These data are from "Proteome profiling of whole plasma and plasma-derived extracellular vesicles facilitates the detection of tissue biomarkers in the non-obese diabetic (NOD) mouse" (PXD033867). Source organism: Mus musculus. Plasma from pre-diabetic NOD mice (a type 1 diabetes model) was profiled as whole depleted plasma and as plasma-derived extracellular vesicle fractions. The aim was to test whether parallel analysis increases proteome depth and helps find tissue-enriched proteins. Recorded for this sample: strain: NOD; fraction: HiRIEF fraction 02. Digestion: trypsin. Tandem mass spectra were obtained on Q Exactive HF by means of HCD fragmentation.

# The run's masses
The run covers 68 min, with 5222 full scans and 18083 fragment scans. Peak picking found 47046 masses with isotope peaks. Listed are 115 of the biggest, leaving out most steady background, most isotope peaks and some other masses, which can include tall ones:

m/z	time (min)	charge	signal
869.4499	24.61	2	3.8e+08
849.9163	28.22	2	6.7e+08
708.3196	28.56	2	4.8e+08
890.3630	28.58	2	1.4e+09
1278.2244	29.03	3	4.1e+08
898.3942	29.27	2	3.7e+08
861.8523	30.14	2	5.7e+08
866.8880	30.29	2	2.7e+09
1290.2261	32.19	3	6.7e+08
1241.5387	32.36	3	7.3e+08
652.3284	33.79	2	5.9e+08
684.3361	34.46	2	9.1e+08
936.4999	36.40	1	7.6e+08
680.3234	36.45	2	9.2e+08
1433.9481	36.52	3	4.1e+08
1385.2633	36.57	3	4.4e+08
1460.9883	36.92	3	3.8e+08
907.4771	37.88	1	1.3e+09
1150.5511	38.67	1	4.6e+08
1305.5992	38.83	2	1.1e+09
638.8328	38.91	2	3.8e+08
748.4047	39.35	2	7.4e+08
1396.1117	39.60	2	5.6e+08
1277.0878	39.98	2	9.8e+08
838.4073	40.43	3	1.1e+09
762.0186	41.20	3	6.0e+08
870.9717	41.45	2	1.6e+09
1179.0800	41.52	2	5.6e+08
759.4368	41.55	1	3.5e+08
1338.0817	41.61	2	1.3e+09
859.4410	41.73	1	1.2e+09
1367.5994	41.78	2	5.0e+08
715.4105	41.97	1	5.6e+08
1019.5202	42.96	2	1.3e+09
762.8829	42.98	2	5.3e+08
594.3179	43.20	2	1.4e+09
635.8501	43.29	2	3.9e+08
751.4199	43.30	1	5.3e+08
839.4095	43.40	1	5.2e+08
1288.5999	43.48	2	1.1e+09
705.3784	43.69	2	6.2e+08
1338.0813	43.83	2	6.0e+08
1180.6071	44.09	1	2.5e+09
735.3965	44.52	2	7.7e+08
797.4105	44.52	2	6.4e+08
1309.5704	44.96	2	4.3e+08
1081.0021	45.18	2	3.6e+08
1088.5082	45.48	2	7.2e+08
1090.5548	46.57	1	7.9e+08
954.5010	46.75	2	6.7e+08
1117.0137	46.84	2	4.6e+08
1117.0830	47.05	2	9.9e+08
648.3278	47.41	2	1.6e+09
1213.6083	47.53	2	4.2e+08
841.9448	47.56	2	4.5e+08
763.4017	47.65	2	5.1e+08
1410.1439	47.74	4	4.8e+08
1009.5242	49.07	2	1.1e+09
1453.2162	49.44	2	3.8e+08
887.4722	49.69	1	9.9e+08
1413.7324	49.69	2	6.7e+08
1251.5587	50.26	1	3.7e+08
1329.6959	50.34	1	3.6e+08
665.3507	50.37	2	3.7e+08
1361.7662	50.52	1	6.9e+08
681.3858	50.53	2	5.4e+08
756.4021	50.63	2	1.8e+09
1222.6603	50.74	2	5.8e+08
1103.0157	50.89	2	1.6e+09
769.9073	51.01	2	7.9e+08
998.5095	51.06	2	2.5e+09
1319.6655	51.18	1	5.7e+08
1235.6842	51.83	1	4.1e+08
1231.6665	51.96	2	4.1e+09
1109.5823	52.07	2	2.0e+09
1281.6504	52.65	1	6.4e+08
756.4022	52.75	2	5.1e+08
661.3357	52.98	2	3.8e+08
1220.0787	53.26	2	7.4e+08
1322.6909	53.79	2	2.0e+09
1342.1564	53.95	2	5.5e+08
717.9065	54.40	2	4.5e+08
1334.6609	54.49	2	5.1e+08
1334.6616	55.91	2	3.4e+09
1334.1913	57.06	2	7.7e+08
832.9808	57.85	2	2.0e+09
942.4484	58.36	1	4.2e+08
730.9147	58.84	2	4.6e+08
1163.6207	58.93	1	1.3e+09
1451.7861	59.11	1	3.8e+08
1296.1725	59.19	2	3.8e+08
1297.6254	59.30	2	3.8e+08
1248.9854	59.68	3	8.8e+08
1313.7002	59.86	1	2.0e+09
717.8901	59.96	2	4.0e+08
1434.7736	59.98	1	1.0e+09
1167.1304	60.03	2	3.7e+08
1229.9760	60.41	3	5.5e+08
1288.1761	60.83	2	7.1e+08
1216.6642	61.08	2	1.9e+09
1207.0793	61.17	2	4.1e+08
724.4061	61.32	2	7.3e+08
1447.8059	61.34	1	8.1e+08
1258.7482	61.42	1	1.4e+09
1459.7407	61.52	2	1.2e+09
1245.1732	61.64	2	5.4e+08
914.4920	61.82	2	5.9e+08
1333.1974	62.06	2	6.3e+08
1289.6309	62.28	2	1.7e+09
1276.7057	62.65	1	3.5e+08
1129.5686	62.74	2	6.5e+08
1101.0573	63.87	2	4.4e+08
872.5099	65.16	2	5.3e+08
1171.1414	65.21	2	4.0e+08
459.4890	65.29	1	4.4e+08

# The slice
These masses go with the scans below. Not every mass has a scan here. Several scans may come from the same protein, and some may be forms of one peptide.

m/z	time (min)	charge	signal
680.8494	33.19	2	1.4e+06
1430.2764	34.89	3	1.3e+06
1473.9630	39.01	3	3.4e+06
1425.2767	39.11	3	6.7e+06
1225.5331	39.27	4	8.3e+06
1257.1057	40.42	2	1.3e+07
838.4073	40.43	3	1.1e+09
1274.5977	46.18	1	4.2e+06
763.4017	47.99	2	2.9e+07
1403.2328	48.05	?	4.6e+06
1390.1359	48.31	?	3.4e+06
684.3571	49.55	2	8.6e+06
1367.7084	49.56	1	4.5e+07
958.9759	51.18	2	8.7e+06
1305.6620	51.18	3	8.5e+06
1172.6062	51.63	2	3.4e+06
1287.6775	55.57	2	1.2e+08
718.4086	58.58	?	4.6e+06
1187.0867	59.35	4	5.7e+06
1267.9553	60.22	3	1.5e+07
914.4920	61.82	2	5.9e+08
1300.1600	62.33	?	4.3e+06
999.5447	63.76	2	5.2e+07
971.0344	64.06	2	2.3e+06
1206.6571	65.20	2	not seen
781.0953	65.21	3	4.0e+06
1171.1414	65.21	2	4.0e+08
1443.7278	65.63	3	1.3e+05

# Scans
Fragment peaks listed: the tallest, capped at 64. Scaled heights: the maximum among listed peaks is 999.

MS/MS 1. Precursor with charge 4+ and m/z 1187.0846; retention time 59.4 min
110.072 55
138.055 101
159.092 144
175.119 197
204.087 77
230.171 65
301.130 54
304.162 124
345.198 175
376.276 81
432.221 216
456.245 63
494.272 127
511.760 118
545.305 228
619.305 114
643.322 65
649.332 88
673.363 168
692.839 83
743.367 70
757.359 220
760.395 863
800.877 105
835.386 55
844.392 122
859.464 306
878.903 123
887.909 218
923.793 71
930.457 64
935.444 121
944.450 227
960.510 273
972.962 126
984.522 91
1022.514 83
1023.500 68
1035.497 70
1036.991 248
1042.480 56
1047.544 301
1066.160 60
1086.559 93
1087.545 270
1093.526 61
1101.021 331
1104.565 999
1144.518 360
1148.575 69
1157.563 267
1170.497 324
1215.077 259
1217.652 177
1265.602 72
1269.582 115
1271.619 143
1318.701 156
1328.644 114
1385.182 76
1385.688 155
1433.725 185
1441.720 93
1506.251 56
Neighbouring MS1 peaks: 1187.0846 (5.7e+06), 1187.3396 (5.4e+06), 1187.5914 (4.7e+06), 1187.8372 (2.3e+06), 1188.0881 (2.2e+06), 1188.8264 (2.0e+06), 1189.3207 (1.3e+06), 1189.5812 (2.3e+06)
Leading candidate: [TMT6plex]-DSGRDYVSQFESSSLGQQLN[Deamidated]LNLLENWDTLGSTVSQLQER isolated at M+1 - about even / [TMT6plex]-DSGRDYVSQFESSSLGQQLN[Deamidated]LNLLEN[Deamidated]WDTLGSTVSQLQER - less likely
Ion assignments (first sequence):
175.12,y1
304.16,y2
545.31,y4
673.36,y5
760.40,y6
859.46,y7
960.51,y8
1047.54,y9
1104.57,y10
1217.65,y11
1318.70,y12
1433.73,y13
345.20,b1
1022.51,b7
511.76,b7++
619.31,b9++
692.84,b10++
757.36,b11++
800.88,b12++
844.39,b13++
887.91,b14++
944.45,b15++
972.96,b16++
1036.99,b17++
1101.02,b18++
1157.56,b19++
1215.08,b20++
1271.62,b21++
1328.64,b22++
1385.18,b23++
1441.72,b24++
1506.25,b25++
1086.56,y10-H2O
1087.55,y10-NH3
835.39,b13-H2O++
878.90,b14-H2O++
935.44,b15-H2O++
301.13,internal NW
456.25,internal LN[Deamidated]LN
159.09,imm. W
230.17,tag ion
1385.69,b23++ 13C

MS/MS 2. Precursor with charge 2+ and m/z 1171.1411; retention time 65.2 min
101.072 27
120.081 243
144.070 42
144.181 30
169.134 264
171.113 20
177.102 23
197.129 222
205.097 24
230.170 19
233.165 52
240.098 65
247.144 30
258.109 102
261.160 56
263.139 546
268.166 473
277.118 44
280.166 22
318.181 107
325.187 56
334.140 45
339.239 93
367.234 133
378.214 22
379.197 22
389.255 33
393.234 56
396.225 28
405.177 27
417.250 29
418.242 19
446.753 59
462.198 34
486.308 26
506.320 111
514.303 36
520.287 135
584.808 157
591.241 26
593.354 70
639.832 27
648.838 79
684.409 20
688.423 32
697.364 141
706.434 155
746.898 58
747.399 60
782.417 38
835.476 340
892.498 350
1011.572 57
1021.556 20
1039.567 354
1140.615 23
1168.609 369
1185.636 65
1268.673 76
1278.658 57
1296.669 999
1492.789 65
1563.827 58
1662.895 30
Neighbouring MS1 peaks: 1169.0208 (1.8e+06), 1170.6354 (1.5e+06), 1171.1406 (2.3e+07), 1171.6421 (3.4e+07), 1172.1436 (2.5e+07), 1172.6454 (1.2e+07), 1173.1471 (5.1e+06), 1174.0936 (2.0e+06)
Leading candidate: [TMT6plex]-YISLEGFEQPVAVFLGVPF - almost certain
Ion assignments:
263.14,y2
393.23,b1
506.32,b2
593.35,b3
706.43,b4
835.48,b5
892.50,b6
1039.57,b7
1168.61,b8
1296.67,b9
1492.79,b11
1563.83,b12
1662.90,b13
688.42,b4-H2O
1021.56,b7-H2O
1278.66,b9-H2O
1011.57,a7
1140.62,a8
1268.67,a9
169.13,internal PV-CO
171.11,internal VA
177.10,internal GF-CO
197.13,internal PV
205.10,internal GF
233.17,internal FL-CO
240.10,internal EQ-H2O
247.14,internal VF
258.11,internal EQ
261.16,internal FL
268.17,internal PVA
277.12,internal FE
318.18,internal AVF
325.19,internal QPV
334.14,internal EGF
367.23,internal PVAV
396.23,internal QPVA
405.18,internal FEQ
417.25,internal VAVF
462.20,internal GFEQ
514.30,internal PVAVF
101.07,imm. Q
120.08,imm. F
230.17,tag ion

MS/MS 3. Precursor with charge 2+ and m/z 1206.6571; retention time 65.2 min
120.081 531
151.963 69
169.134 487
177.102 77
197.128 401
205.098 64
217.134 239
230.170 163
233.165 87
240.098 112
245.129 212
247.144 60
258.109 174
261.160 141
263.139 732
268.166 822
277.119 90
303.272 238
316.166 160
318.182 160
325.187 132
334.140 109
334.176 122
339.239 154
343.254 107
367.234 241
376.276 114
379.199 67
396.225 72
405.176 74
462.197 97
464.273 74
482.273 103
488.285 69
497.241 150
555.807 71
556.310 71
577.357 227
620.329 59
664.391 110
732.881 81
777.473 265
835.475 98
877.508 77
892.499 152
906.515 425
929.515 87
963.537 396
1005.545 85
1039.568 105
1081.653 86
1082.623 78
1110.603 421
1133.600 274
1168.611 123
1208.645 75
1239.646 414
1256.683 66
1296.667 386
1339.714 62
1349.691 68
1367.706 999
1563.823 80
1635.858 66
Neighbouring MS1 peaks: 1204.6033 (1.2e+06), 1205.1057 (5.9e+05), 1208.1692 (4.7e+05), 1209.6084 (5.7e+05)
Relative to scan 2, this peptide measures about 71.03 Da heavier. The peaks in common include scan 2's b5, b6, b7, b8, b9 and b12. Shifted by that mass: scan 2's y2 to 334.18 (y3 here).
Leading candidate: [TMT6plex]-YISLEGFEQPVAVFLGVPFA - more likely than not
Ion assignments:
334.18,y3
835.48,b5
892.50,b6
1039.57,b7
1168.61,b8
1296.67,b9
1563.82,b12
316.17,y3-H2O
120.08,imm. F
230.17,tag ion

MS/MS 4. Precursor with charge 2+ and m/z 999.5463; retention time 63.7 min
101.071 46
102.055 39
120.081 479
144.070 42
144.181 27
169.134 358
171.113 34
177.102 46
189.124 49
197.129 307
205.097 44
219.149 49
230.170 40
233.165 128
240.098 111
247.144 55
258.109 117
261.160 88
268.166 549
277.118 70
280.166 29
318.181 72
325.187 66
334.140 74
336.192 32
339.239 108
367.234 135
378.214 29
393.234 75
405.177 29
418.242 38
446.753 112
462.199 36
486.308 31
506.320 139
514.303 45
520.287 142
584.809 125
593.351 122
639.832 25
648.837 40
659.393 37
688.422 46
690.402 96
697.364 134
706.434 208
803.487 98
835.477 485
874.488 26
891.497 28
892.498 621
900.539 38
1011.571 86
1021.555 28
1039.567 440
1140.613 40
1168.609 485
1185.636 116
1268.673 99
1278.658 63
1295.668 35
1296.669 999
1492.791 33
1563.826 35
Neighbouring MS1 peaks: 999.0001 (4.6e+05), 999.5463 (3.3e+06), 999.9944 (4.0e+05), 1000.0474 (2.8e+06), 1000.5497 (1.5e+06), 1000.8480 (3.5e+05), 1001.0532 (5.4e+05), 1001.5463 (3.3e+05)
Against scan 2, the neutral mass is about 343.19 Da lighter. Shared peaks include that scan's b4, b5, b6, b7, b8, b9, b11 and b12.
Leading candidate: [TMT6plex]-YISLEGFEQPVAVFLG - almost certain
Ion assignments:
189.12,y2
336.19,y3
393.23,b1
506.32,b2
593.35,b3
706.43,b4
835.48,b5
892.50,b6
1039.57,b7
1168.61,b8
1296.67,b9
1492.79,b11
1563.83,b12
171.11,y2-H2O
318.18,y3-H2O
688.42,b4-H2O
874.49,b6-H2O
1021.56,b7-H2O
1278.66,b9-H2O
1011.57,a7
1140.61,a8
1268.67,a9
169.13,internal PV-CO
177.10,internal GF-CO
197.13,internal PV
205.10,internal GF
219.15,internal VF-CO
233.17,internal FL-CO
240.10,internal EQ-H2O
247.14,internal VF
258.11,internal EQ
261.16,internal FL
268.17,internal PVA
277.12,internal FE
325.19,internal QPV
334.14,internal EGF
367.23,internal PVAV
405.18,internal FEQ
462.20,internal GFEQ
514.30,internal PVAVF
101.07,imm. Q
102.06,imm. E
120.08,imm. F
230.17,tag ion

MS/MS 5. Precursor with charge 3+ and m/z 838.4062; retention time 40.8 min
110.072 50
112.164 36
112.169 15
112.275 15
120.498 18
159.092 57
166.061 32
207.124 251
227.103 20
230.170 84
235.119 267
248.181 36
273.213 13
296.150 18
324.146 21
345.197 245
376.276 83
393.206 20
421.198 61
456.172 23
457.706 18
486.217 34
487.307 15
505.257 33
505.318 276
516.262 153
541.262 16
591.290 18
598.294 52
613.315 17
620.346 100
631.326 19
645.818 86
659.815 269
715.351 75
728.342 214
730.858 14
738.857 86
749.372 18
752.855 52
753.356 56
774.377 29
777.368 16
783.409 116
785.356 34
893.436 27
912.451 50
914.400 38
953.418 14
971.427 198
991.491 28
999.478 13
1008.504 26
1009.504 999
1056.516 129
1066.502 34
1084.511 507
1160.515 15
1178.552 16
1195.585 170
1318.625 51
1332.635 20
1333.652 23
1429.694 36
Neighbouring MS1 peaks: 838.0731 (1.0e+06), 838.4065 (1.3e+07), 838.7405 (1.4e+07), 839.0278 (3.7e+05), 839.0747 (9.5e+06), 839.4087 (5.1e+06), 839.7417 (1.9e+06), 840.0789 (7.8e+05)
Leading candidate: [TMT6plex]-N[Deamidated]GNPN[Deamidated]GEGLPHWPEYDEK[TMT6plex] - almost certain
Ion assignments:
376.28,y1
505.32,y2
620.35,y3
783.41,y4
912.45,y5
1009.50,y6
505.26,y6++
1195.59,y7
598.29,y7++
1332.64,y8
1429.69,y9
715.35,y9++
893.44,y13++
999.48,y15++
345.20,b1
516.26,b3
613.32,b4
728.34,b5
785.36,b6
914.40,b7
971.43,b8
1084.51,b9
1318.63,b11
659.82,b11++
752.86,b12++
487.31,y2-H2O
991.49,y6-H2O
1178.55,y7-NH3
953.42,b8-H2O
1066.50,b9-H2O
1056.52,a9
207.12,internal PH-CO
227.10,internal PE
235.12,internal PH
296.15,internal HW-CO
324.15,internal HW
421.20,internal PHW
456.17,internal PN[Deamidated]GEG
110.07,imm. H
159.09,imm. W
230.17,tag ion
753.36,b12++ 13C

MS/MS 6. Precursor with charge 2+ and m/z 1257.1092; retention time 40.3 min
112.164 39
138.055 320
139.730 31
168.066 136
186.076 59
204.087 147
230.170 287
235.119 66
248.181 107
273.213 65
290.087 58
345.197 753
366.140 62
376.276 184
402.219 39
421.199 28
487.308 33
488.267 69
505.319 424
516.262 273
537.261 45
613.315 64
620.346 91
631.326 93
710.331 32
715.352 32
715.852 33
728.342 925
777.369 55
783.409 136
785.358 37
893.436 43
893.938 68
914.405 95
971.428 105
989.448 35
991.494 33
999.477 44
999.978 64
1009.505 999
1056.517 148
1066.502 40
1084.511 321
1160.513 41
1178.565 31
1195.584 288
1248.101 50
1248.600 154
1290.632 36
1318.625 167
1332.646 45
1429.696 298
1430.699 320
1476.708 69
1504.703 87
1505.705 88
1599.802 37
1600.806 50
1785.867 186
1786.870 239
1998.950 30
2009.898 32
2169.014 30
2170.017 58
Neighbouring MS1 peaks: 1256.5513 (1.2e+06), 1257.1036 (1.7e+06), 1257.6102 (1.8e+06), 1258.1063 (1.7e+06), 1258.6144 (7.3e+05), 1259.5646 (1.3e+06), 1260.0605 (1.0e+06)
The same neutral mass as scan 5, in a different charge state and at about the same time. The peaks in common include scan 5's y4, y6, y7, y8, y9, y9++, y13++ and y15++.
Leading candidate: [TMT6plex]-N[Deamidated]GNPN[Deamidated]GEGLPHWPEYDEK[TMT6plex] - almost certain
Ion assignments:
376.28,y1
505.32,y2
620.35,y3
783.41,y4
1009.51,y6
1195.58,y7
1332.65,y8
1429.70,y9
715.35,y9++
1599.80,y11
1785.87,y13
893.44,y13++
999.48,y15++
2169.01,y17
345.20,b1
402.22,b2
516.26,b3
613.32,b4
728.34,b5
785.36,b6
914.41,b7
971.43,b8
1084.51,b9
1318.63,b11
1504.70,b12
487.31,y2-H2O
991.49,y6-H2O
1178.57,y7-NH3
710.33,b5-H2O
1066.50,b9-H2O
488.27,a3
1056.52,a9
1290.63,a11
1476.71,a12
1248.10,precursor-H2O++
1248.60,precursor-NH3++
235.12,internal PH
421.20,internal PHW
230.17,tag ion
715.85,y9++ 13C
893.94,y13++ 13C
999.98,y15++ 13C
1430.70,y9 13C
1505.71,b12 13C
1600.81,y11 13C
1786.87,y13 13C
2170.02,y17 13C

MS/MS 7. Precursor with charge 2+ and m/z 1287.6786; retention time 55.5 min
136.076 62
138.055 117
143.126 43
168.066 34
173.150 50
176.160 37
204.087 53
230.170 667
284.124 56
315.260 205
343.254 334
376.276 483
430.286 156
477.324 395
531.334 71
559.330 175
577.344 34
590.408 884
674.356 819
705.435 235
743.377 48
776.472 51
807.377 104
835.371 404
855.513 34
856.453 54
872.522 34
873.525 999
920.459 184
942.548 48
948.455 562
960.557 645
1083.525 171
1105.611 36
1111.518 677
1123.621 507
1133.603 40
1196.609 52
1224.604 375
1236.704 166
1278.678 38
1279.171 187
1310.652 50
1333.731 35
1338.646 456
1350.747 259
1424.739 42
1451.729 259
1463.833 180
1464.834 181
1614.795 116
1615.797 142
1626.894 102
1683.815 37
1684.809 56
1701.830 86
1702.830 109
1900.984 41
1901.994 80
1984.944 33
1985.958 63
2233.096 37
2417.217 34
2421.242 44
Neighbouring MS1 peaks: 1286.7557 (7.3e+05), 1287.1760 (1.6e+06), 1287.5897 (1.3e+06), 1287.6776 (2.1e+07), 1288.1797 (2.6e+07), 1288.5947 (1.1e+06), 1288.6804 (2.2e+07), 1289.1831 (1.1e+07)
Leading candidate: not identified

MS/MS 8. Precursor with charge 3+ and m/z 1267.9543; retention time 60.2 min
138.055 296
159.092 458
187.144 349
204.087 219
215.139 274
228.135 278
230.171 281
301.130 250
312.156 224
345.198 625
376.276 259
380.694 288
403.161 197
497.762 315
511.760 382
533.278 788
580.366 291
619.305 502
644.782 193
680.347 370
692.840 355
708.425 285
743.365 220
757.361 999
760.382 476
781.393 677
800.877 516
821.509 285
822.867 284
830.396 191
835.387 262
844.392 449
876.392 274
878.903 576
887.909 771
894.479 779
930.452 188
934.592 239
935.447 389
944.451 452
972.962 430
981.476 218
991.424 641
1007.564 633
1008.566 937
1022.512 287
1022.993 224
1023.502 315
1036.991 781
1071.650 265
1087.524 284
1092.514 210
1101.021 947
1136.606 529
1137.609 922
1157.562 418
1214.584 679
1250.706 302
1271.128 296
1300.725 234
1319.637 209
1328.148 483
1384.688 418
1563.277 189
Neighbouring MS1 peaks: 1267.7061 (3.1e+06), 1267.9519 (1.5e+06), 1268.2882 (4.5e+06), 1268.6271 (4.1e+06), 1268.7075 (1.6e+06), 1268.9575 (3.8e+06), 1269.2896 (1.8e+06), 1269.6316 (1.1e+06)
Leading candidate: [TMT6plex]-DSGRDYVSQFESSSLGQQLNLNLLENWDTLGS - almost certain
Ion assignments:
345.20,b1
760.38,b5
380.69,b5++
1022.51,b7
511.76,b7++
619.31,b9++
692.84,b10++
757.36,b11++
800.88,b12++
844.39,b13++
887.91,b14++
944.45,b15++
972.96,b16++
1036.99,b17++
1101.02,b18++
1157.56,b19++
1214.58,b20++
1271.13,b21++
1328.15,b22++
1092.51,b8-NH3
835.39,b13-H2O++
878.90,b14-H2O++
935.45,b15-H2O++
1319.64,b22-NH3++
187.14,internal TL-CO
215.14,internal TL
228.14,internal LN
301.13,internal NW
403.16,internal WDT
159.09,imm. W
230.17,tag ion

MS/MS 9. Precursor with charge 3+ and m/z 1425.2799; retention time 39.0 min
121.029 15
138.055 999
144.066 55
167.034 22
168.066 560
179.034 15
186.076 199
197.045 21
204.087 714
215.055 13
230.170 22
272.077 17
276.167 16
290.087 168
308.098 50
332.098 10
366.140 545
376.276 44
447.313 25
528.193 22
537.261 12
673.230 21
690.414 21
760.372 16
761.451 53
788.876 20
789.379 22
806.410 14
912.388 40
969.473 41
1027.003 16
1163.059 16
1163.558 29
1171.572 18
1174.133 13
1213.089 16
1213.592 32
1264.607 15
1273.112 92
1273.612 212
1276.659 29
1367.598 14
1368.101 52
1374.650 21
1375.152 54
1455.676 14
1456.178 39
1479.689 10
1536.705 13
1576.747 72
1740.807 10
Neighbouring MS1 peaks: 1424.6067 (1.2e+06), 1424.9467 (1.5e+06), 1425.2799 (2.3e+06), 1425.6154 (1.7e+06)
Leading candidate: [TMT6plex]-N[Glycan:HexNAc4Hex5NeuGc1]ATSYPPMC[Carbamidomethyl]SQDAGWAK[TMT6plex] isolated at M+2 - highly likely
Ion assignments:
376.28,y1
447.31,y2
690.41,y4
761.45,y5
1479.69,y11
1576.75,y12
788.88,y12++
138.06,HexNAc fragment oxonium
144.07,HexNAc fragment oxonium
168.07,HexNAc-2H2O oxonium
186.08,HexNAc-H2O oxonium
204.09,HexNAc oxonium
290.09,NeuGc-H2O oxonium
308.10,NeuGc oxonium
366.14,HexHexNAc oxonium
528.19,Hex2HexNAc oxonium
1171.57,Y0++
1273.11,Y1++
1374.65,Y2++
1455.68,Y3++
1536.71,Y4++
230.17,tag ion
789.38,y12++ 13C
1273.61,Y1++ 13C
1375.15,Y2++ 13C
1456.18,Y3++ 13C

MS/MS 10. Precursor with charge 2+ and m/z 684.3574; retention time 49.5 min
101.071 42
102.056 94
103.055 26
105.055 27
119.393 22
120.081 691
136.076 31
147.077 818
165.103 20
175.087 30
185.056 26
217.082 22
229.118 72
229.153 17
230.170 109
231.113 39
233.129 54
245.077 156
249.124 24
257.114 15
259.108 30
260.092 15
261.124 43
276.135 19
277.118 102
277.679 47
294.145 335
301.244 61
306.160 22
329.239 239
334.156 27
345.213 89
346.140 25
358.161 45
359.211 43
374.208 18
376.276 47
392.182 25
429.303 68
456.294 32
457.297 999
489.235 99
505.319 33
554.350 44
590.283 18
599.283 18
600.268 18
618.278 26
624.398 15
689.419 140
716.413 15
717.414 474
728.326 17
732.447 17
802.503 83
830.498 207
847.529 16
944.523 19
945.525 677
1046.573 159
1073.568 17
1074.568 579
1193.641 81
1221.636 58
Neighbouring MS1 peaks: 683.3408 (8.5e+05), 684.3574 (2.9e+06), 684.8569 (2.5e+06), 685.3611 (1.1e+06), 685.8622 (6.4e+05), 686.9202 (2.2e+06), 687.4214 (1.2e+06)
Leading candidate: [TMT6plex]-VQPYLDEFQ - almost certain
Ion assignments:
147.08,y1
294.15,y2
329.24,b1
457.30,b2
554.35,b3
717.41,b4
830.50,b5
945.53,b6
1074.57,b7
1221.64,b8
276.14,y2-H2O
277.12,y2-NH3
301.24,a1
429.30,a2
689.42,a4
802.50,a5
1046.57,a7
1193.64,a8
217.08,internal DE-CO
229.12,internal LD
233.13,internal PY-CO
245.08,internal DE
261.12,internal PY
358.16,internal LDE
374.21,internal PYL
392.18,internal YLD
489.24,internal PYLD
618.28,internal PYLDE
101.07,imm. Q
102.06,imm. E
120.08,imm. F
136.08,imm. Y
230.17,tag ion

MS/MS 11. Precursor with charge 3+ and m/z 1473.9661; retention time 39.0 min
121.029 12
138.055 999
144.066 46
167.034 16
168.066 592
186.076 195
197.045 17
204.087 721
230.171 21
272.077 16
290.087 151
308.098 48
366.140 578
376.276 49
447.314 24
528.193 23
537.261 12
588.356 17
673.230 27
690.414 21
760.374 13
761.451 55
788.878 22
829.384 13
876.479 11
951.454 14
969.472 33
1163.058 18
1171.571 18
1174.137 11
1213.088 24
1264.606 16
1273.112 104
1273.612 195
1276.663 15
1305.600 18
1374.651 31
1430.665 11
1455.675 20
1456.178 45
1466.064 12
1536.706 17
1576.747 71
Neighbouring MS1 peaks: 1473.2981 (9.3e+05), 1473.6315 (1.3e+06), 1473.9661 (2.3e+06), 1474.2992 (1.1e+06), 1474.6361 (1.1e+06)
Leading candidate: [TMT6plex]-NATSYPPMC[Carbamidomethyl]SQDAGWAK[TMT6plex] carrying about 2077 Da of N-glycan of unsettled composition, taking the precursor as the M+1 isotope peak - highly likely
Ion assignments:
376.28,y1
447.31,y2
690.41,y4
761.45,y5
876.48,y6
1576.75,y12
788.88,y12++
138.06,HexNAc fragment oxonium
144.07,HexNAc fragment oxonium
168.07,HexNAc-2H2O oxonium
186.08,HexNAc-H2O oxonium
204.09,HexNAc oxonium
366.14,HexHexNAc oxonium
528.19,Hex2HexNAc oxonium
1171.57,Y0++
1273.11,Y1++
1374.65,Y2++
1455.68,Y3++
1536.71,Y4++
230.17,tag ion
1273.61,Y1++ 13C
1456.18,Y3++ 13C

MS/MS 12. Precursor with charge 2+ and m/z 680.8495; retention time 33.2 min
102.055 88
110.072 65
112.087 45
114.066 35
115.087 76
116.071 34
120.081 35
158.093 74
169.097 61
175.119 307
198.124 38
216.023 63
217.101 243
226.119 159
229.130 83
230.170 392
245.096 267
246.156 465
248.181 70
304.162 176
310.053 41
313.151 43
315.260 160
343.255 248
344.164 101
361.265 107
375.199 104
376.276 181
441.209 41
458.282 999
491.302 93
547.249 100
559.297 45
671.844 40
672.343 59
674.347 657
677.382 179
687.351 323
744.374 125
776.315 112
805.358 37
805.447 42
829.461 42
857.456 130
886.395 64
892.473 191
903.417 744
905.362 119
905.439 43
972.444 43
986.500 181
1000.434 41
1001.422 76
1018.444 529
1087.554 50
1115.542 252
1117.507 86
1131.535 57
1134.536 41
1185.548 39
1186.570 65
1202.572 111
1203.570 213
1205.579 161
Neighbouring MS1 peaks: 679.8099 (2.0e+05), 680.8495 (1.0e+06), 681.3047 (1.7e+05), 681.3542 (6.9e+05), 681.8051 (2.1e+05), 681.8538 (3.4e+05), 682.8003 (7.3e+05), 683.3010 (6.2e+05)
Leading candidate: [TMT6plex]-LN[Deamidated]NDGLEEAR - almost certain
Ion assignments:
175.12,y1
246.16,y2
375.20,y3
674.35,y6
903.42,y8
1018.44,y9
343.26,b1
458.28,b2
687.35,b4
744.37,b5
857.46,b6
986.50,b7
1115.54,b8
1186.57,b9
158.09,y1-NH3
229.13,y2-NH3
886.40,y8-NH3
1000.43,y9-H2O
1001.42,y9-NH3
315.26,a1
829.46,a6
1087.55,a8
671.84,precursor-H2O++
672.34,precursor-NH3++
102.06,imm. E
112.09,imm. R-NH3
230.17,tag ion

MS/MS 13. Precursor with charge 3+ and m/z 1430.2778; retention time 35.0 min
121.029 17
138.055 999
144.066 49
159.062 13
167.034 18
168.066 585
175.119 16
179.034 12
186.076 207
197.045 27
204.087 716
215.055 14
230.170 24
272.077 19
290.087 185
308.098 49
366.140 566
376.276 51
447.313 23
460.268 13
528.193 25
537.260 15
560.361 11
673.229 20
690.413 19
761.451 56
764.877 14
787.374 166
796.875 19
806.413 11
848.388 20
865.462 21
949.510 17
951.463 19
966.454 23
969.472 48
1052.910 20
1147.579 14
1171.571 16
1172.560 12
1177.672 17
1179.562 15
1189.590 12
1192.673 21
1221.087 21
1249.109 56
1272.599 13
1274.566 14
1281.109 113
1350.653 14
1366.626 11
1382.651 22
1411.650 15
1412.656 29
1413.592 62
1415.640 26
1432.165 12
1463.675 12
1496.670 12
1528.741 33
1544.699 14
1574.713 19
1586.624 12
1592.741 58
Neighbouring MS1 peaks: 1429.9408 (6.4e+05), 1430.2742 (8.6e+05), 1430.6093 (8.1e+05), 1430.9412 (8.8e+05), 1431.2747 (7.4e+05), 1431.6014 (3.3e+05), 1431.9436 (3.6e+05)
Leading candidate: [TMT6plex]-N[Glycan:HexNAc4Hex5NeuGc1]ATSYPPM[Oxidation]C[Carbamidomethyl]SQDAGWAK[TMT6plex] isolated at M+1 - highly likely
Ion assignments:
376.28,y1
447.31,y2
690.41,y4
761.45,y5
1592.74,y12
796.88,y12++
1528.74,y12-CH4SO
764.88,y12-CH4SO++
138.06,HexNAc fragment oxonium
144.07,HexNAc fragment oxonium
168.07,HexNAc-2H2O oxonium
186.08,HexNAc-H2O oxonium
204.09,HexNAc oxonium
290.09,NeuGc-H2O oxonium
308.10,NeuGc oxonium
366.14,HexHexNAc oxonium
528.19,Hex2HexNAc oxonium
1179.56,Y0++
1281.11,Y1++
1382.65,Y2++
1463.68,Y3++
1544.70,Y4++
230.17,tag ion

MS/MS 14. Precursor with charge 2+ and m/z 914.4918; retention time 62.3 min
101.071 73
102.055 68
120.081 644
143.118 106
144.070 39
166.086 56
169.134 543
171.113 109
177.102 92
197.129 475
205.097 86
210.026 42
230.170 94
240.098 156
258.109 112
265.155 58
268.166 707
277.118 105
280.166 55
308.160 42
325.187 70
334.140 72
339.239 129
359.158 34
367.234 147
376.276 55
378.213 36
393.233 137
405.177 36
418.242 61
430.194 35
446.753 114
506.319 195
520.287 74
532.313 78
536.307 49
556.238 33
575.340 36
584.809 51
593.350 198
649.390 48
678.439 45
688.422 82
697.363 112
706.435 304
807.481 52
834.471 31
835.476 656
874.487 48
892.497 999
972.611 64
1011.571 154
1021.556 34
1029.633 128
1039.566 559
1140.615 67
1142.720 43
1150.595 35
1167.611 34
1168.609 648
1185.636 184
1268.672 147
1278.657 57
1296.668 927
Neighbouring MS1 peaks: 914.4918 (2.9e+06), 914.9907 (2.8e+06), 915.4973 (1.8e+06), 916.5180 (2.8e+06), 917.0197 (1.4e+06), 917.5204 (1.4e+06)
Compared with scan 4, this peptide measures about 170.11 Da lighter. Shared peaks include scan 4's b2, b3, b4, b5, b6, b7, b8 and b9. Moved by the same mass: scan 4's y3 to 166.09 (y1 here).
Leading candidate: [TMT6plex]-YISLEGFEQPVAVF - almost certain
Ion assignments:
166.09,y1
265.16,y2
532.31,y5
393.23,b1
506.32,b2
593.35,b3
706.44,b4
835.48,b5
892.50,b6
1039.57,b7
1168.61,b8
1296.67,b9
575.34,b3-H2O
688.42,b4-H2O
874.49,b6-H2O
1021.56,b7-H2O
1150.60,b8-H2O
1278.66,b9-H2O
678.44,a4
807.48,a5
1011.57,a7
1140.62,a8
1268.67,a9
143.12,internal VA-CO
169.13,internal PV-CO
171.11,internal VA
177.10,internal GF-CO
197.13,internal PV
205.10,internal GF
240.10,internal EQ-H2O
258.11,internal EQ
268.17,internal PVA
277.12,internal FE
325.19,internal QPV
334.14,internal EGF
367.23,internal PVAV
405.18,internal FEQ
101.07,imm. Q
102.06,imm. E
120.08,imm. F
230.17,tag ion

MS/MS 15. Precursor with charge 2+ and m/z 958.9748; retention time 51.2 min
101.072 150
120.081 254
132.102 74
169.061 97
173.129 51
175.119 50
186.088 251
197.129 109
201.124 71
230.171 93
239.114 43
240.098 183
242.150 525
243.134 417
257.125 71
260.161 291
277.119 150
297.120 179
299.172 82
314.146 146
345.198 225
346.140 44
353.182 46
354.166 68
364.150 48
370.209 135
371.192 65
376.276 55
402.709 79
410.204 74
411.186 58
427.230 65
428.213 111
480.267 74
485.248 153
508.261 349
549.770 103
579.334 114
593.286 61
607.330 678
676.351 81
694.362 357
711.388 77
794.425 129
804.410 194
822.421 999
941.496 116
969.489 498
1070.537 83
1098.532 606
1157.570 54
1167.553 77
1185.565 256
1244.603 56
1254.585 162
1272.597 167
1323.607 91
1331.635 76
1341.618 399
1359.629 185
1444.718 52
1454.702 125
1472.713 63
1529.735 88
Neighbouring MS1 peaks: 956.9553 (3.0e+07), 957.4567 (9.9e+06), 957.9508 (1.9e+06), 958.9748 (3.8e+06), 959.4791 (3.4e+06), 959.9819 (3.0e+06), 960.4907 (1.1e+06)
Leading candidate: [TMT6plex]-DYVSQFESSSLGQQL - almost certain
Ion assignments:
132.10,y1
260.16,y2
345.20,b1
508.26,b2
607.33,b3
694.36,b4
822.42,b5
969.49,b6
1098.53,b7
1185.57,b8
1272.60,b9
1359.63,b10
1472.71,b11
1529.74,b12
242.15,y2-H2O
243.13,y2-NH3
370.21,y3-H2O
371.19,y3-NH3
427.23,y4-H2O
428.21,y4-NH3
676.35,b4-H2O
804.41,b5-H2O
1167.55,b8-H2O
1254.59,b9-H2O
1341.62,b10-H2O
1454.70,b11-H2O
480.27,a2
579.33,a3
794.43,a5
941.50,a6
1070.54,a7
1157.57,a8
1244.60,a9
1331.64,a10
1444.72,a11
173.13,internal SL-CO
186.09,internal GQ
201.12,internal SL
257.13,internal QQ
277.12,internal FE
299.17,internal LGQ
314.15,internal GQQ
346.14,internal FES-H2O
364.15,internal FES
101.07,imm. Q
120.08,imm. F
230.17,tag ion

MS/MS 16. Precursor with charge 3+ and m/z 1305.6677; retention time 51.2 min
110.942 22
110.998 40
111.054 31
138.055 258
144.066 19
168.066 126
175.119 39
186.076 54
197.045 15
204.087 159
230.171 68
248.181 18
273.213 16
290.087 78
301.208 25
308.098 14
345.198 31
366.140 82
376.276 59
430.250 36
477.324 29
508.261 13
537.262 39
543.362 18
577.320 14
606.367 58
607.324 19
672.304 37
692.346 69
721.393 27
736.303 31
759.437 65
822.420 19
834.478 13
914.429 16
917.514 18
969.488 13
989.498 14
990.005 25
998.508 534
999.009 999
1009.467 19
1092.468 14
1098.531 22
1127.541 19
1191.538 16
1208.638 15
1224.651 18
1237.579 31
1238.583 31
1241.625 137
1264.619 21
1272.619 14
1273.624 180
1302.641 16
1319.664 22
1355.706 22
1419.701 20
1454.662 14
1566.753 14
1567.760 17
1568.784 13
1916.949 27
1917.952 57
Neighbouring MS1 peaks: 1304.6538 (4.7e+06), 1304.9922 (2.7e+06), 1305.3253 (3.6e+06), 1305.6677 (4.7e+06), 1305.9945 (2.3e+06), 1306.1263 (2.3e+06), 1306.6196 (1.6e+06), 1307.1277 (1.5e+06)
Relative to scan 15, the neutral mass is about 1998.05 Da heavier. Shared peaks include that scan's b1, b2, b3, b5, b6 and b7.
Leading candidate: [TMT6plex]-DYVSQFESSSLGQQLNLNLLENWDTLGSTVSQL - about even
Ion assignments:
345.20,b1
508.26,b2
607.32,b3
822.42,b5
969.49,b6
1098.53,b7
1302.64,y12-H2O
230.17,tag ion

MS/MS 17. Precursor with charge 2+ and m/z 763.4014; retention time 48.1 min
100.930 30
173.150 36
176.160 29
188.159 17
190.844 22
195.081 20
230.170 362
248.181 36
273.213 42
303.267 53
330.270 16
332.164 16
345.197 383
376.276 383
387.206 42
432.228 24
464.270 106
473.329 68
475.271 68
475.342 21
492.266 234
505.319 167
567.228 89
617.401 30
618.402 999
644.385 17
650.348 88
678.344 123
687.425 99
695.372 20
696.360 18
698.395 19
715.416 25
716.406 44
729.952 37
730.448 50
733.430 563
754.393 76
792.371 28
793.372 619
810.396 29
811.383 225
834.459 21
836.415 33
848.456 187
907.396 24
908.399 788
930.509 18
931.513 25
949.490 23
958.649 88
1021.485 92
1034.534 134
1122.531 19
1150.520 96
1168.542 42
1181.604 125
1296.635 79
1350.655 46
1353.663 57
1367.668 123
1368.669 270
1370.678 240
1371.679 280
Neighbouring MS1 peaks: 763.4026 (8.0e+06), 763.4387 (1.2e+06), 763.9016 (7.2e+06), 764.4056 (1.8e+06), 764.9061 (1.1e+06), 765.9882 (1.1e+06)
Leading candidate: [TMT6plex]-DFWDN[Deamidated]LEK[TMT6plex] - almost certain
Ion assignments:
376.28,y1
505.32,y2
618.40,y3
733.43,y4
848.46,y5
1034.53,y6
1181.60,y7
345.20,b1
492.27,b2
678.34,b3
793.37,b4
908.40,b5
1021.49,b6
1150.52,b7
715.42,y4-H2O
716.41,y4-NH3
464.27,a2
650.35,a3
1122.53,a7
754.39,precursor-H2O++
230.17,tag ion

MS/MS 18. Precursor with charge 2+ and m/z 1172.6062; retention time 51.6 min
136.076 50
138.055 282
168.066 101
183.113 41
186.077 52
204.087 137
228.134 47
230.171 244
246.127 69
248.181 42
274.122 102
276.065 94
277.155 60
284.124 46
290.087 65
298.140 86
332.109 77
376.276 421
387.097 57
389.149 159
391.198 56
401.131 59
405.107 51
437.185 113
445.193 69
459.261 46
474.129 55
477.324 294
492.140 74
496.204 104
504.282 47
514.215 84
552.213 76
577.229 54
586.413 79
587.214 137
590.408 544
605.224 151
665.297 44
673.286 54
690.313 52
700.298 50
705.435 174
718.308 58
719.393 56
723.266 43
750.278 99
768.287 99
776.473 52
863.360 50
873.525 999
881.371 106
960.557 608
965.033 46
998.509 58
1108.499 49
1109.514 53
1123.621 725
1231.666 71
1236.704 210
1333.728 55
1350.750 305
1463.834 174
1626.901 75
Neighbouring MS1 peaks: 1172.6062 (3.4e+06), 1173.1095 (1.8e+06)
Leading candidate: ISEDC[Carbamidomethyl]LYLNIYSPADLTK[TMT6plex] - almost certain
Ion assignments:
376.28,y1
477.32,y2
590.41,y3
705.44,y4
776.47,y5
873.53,y6
960.56,y7
1123.62,y8
1236.70,y9
1350.75,y10
1463.83,y11
1626.90,y12
445.19,b4
605.22,b5
718.31,b6
881.37,b7
1108.50,b9
1333.73,y10-NH3
183.11,b2-H2O
587.21,b5-H2O
700.30,b6-H2O
863.36,b7-H2O
577.23,a5
690.31,a6
228.13,internal LN
246.13,internal C[Carbamidomethyl]L-CO
274.12,internal C[Carbamidomethyl]L
276.07,internal DC[Carbamidomethyl]
277.16,internal LY
284.12,internal PAD
332.11,internal SED
387.10,internal EDC[Carbamidomethyl]-H2O
389.15,internal DC[Carbamidomethyl]L
391.20,internal YLN
405.11,internal EDC[Carbamidomethyl]
437.19,internal C[Carbamidomethyl]LY
492.14,internal SEDC[Carbamidomethyl]
504.28,internal LYLN
552.21,internal DC[Carbamidomethyl]LY
136.08,imm. Y
230.17,tag ion

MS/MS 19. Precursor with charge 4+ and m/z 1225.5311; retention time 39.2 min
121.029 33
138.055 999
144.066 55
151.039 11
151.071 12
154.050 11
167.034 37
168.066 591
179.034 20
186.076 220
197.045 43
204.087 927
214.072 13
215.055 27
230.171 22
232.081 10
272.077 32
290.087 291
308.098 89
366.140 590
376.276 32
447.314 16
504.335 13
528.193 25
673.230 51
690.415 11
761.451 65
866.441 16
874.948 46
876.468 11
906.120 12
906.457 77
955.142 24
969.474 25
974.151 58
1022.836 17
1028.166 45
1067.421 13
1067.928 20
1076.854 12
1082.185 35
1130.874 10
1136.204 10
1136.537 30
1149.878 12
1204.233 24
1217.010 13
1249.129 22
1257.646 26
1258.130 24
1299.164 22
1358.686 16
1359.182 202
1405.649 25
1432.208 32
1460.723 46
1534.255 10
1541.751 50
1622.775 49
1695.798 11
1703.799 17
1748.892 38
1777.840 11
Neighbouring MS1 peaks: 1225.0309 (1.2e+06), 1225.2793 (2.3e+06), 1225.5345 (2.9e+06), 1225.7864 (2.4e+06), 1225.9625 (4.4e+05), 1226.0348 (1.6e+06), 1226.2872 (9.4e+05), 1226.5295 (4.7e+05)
Leading candidate: no peptide assigned

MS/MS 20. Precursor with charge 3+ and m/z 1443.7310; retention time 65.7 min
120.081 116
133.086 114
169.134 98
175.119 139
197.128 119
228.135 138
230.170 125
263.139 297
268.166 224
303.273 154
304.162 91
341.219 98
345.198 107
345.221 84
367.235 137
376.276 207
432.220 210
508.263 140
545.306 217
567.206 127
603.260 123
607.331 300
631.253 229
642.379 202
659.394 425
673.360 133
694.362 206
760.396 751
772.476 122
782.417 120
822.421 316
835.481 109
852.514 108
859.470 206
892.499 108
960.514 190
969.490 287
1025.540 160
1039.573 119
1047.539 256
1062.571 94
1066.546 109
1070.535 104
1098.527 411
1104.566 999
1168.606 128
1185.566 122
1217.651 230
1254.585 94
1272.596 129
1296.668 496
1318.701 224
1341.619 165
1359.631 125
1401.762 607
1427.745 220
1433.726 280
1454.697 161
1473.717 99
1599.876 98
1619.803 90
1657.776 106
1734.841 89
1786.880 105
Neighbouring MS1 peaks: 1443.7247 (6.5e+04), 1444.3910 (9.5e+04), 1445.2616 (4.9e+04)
Leading candidate: [TMT6plex]-DYVSQFESSSLGQQLNLNLLENWDTLGSTVSQLQER isolated at M+1 - more likely than not / [TMT6plex]-DYVSQFESSSLGQQLNLNLLEN[Deamidated]WDTLGSTVSQLQER - less likely
Ion assignments (first sequence):
175.12,y1
304.16,y2
432.22,y3
545.31,y4
673.36,y5
760.40,y6
859.47,y7
960.51,y8
1047.54,y9
1104.57,y10
1217.65,y11
1318.70,y12
1433.73,y13
1619.80,y14
345.20,b1
508.26,b2
607.33,b3
694.36,b4
822.42,b5
969.49,b6
1098.53,b7
1185.57,b8
1272.60,b9
1359.63,b10
1254.59,b9-H2O
1341.62,b10-H2O
1454.70,b11-H2O
1070.54,a7
228.14,internal LN
263.14,internal YV
341.22,internal LNL
120.08,imm. F
230.17,tag ion

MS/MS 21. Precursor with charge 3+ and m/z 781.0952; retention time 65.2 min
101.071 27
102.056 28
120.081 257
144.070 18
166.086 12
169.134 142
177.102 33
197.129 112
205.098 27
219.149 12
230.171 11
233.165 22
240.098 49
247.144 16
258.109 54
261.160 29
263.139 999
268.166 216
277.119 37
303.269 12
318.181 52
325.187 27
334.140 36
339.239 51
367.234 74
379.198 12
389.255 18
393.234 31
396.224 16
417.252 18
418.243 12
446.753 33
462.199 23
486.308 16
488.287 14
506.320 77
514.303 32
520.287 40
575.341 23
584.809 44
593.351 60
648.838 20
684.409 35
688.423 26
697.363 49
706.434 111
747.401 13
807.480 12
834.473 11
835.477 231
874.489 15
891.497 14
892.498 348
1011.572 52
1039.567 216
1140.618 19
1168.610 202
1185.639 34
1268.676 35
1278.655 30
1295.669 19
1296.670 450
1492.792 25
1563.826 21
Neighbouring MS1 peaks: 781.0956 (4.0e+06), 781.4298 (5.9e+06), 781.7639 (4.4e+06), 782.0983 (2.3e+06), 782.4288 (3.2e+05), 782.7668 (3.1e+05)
The same neutral mass as scan 2, at another charge and at about the same time. The peaks in common include that scan's b5, b6, b7, b8, b9, b11, b12 and y2.
Leading candidate: [TMT6plex]-YISLEGFEQPVAVFLGVPF - almost certain
Ion assignments:
166.09,y1
263.14,y2
393.23,b1
506.32,b2
593.35,b3
706.43,b4
835.48,b5
892.50,b6
1039.57,b7
1168.61,b8
1296.67,b9
1492.79,b11
1563.83,b12
575.34,b3-H2O
688.42,b4-H2O
874.49,b6-H2O
1278.66,b9-H2O
807.48,a5
1011.57,a7
1140.62,a8
1268.68,a9
169.13,internal PV-CO
177.10,internal GF-CO
197.13,internal PV
205.10,internal GF
219.15,internal VF-CO
233.17,internal FL-CO
240.10,internal EQ-H2O
247.14,internal VF
258.11,internal EQ
261.16,internal FL
268.17,internal PVA
277.12,internal FE
318.18,internal AVF
325.19,internal QPV
334.14,internal EGF
367.23,internal PVAV
396.22,internal QPVA
417.25,internal VAVF
462.20,internal GFEQ
514.30,internal PVAVF
101.07,imm. Q
102.06,imm. E
120.08,imm. F
230.17,tag ion

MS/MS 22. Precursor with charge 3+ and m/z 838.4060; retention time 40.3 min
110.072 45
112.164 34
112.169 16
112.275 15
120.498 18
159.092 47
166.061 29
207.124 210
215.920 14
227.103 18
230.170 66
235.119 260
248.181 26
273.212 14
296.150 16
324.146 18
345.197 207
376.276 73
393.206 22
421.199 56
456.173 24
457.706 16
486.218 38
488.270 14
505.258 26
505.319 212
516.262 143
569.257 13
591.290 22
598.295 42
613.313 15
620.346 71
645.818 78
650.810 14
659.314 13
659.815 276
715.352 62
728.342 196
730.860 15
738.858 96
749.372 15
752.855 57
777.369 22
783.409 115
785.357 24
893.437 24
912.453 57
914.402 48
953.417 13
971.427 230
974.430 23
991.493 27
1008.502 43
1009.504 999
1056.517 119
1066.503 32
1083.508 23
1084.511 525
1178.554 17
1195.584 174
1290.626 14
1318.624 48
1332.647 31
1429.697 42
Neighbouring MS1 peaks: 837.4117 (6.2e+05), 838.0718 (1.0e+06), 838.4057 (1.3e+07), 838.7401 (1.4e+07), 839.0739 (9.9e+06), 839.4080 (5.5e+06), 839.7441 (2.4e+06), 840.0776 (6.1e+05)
Same precursor as scan 5. Recurring here: that scan's y6, y6++, y7, y7++, y8, y9, y9++ and y13++.
Leading candidate: [TMT6plex]-N[Deamidated]GNPN[Deamidated]GEGLPHWPEYDEK[TMT6plex] - almost certain
Ion assignments:
376.28,y1
505.32,y2
620.35,y3
783.41,y4
912.45,y5
1009.50,y6
505.26,y6++
1195.58,y7
598.30,y7++
1332.65,y8
1429.70,y9
715.35,y9++
893.44,y13++
345.20,b1
516.26,b3
613.31,b4
728.34,b5
785.36,b6
914.40,b7
971.43,b8
1084.51,b9
1318.62,b11
659.82,b11++
752.86,b12++
991.49,y6-H2O
1178.55,y7-NH3
953.42,b8-H2O
1066.50,b9-H2O
650.81,b11-H2O++
488.27,a3
1056.52,a9
1290.63,a11
207.12,internal PH-CO
227.10,internal PE
235.12,internal PH
296.15,internal HW-CO
324.15,internal HW
421.20,internal PHW
456.17,internal PN[Deamidated]GEG
569.26,internal PN[Deamidated]GEGL
110.07,imm. H
159.09,imm. W
230.17,tag ion

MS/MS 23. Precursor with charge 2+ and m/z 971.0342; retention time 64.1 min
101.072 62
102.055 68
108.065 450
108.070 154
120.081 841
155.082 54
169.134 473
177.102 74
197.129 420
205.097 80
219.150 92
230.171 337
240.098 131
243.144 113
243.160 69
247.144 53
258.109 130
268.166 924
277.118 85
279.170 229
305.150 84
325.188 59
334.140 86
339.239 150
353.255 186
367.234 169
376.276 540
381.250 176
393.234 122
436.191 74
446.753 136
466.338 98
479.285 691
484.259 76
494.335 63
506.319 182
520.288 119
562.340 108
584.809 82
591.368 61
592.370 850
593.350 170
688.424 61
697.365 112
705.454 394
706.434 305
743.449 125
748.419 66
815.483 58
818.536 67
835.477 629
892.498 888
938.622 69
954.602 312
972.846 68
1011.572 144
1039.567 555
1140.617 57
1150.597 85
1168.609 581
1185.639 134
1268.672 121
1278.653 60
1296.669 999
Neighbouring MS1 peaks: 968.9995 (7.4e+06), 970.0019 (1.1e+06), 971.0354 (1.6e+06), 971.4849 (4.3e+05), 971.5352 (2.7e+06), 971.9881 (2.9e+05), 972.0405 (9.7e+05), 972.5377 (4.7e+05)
Compared with scan 4, this peptide measures about 57.02 Da lighter. The peaks in common include that scan's b2, b3, b4, b5, b6, b7, b8 and b9. Moved by the same mass: that scan's y3 to 279.17 (y2 here).
Leading candidate: [TMT6plex]-YISLEGFEQPVAVFL - almost certain
Ion assignments:
279.17,y2
393.23,b1
506.32,b2
593.35,b3
706.43,b4
835.48,b5
892.50,b6
1039.57,b7
1168.61,b8
1296.67,b9
688.42,b4-H2O
1150.60,b8-H2O
1278.65,b9-H2O
1011.57,a7
1140.62,a8
1268.67,a9
268.17,internal PVA
325.19,internal QPV
334.14,internal EGF
367.23,internal PVAV
101.07,imm. Q
102.06,imm. E
120.08,imm. F
230.17,tag ion

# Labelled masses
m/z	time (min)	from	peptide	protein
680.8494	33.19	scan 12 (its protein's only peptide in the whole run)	[TMT6plex]-LN[Deamidated]NDGLEEAR	Bpgm (rests on one peptide)
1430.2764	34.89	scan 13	[TMT6plex]-N[Glycan:HexNAc4Hex5NeuGc1]ATSYPPM[Oxidation]C[Carbamidomethyl]SQDAGWAK[TMT6plex] isolated at M+1	Ces1c
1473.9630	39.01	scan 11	[TMT6plex]-NATSYPPMC[Carbamidomethyl]SQDAGWAK[TMT6plex] plus an N-glycan near 2077 Da; its composition is open, taking the precursor as the M+1 isotope peak	Ces1c
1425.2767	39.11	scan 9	[TMT6plex]-N[Glycan:HexNAc4Hex5NeuGc1]ATSYPPMC[Carbamidomethyl]SQDAGWAK[TMT6plex] isolated at M+2	Ces1c
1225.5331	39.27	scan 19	unknown	-
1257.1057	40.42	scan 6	[TMT6plex]-N[Deamidated]GNPN[Deamidated]GEGLPHWPEYDEK[TMT6plex]	a variant or close relative of Ces1c
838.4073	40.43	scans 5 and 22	[TMT6plex]-N[Deamidated]GNPN[Deamidated]GEGLPHWPEYDEK[TMT6plex]	a variant or close relative of Ces1c
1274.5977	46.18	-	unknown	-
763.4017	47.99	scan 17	[TMT6plex]-DFWDN[Deamidated]LEK[TMT6plex]	Apoa1
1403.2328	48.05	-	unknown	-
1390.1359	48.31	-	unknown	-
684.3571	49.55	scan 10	[TMT6plex]-VQPYLDEFQ	Apoa1
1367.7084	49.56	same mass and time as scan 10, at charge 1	[TMT6plex]-VQPYLDEFQ	Apoa1
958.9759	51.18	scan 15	[TMT6plex]-DYVSQFESSSLGQQL	Apoa1
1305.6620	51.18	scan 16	[TMT6plex]-DYVSQFESSSLGQQLNLNLLENWDTLGSTVSQL (uncertain)	Apoa1, if the peptide is right
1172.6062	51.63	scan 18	ISEDC[Carbamidomethyl]LYLNIYSPADLTK[TMT6plex]	Ces1c
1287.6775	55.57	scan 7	unknown	-
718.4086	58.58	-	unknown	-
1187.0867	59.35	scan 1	[TMT6plex]-DSGRDYVSQFESSSLGQQLN[Deamidated]LNLLENWDTLGSTVSQLQER isolated at M+1 (uncertain)	Apoa1
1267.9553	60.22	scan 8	[TMT6plex]-DSGRDYVSQFESSSLGQQLNLNLLENWDTLGS	Apoa1
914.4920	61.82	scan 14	[TMT6plex]-YISLEGFEQPVAVF	Ces1c
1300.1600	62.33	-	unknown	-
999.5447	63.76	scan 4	[TMT6plex]-YISLEGFEQPVAVFLG	Ces1c
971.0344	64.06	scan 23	[TMT6plex]-YISLEGFEQPVAVFL	Ces1c
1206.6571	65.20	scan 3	[TMT6plex]-YISLEGFEQPVAVFLGVPFA (uncertain)	Ces1c, if the peptide is right
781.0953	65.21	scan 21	[TMT6plex]-YISLEGFEQPVAVFLGVPF	Ces1c
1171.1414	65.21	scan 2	[TMT6plex]-YISLEGFEQPVAVFLGVPF	Ces1c
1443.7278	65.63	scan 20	[TMT6plex]-DYVSQFESSSLGQQLNLNLLENWDTLGSTVSQLQER isolated at M+1 (uncertain)	Apoa1

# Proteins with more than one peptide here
- Scans 1, 8, 10, 15, 17 and 20: 6 peptides of Apolipoprotein A-I (Apoa1, Q00623). These scans cover residues 47-86, 93-100 and 120-128 of its 264 residues. Scan 16 may belong here too.
- Scans 2, 4, 5, 6, 9, 11, 13, 14, 18, 21, 22 and 23: 7 peptides of Carboxylesterase 1C (Ces1c, P23953) or of its close relatives. Scan 3 may belong here too.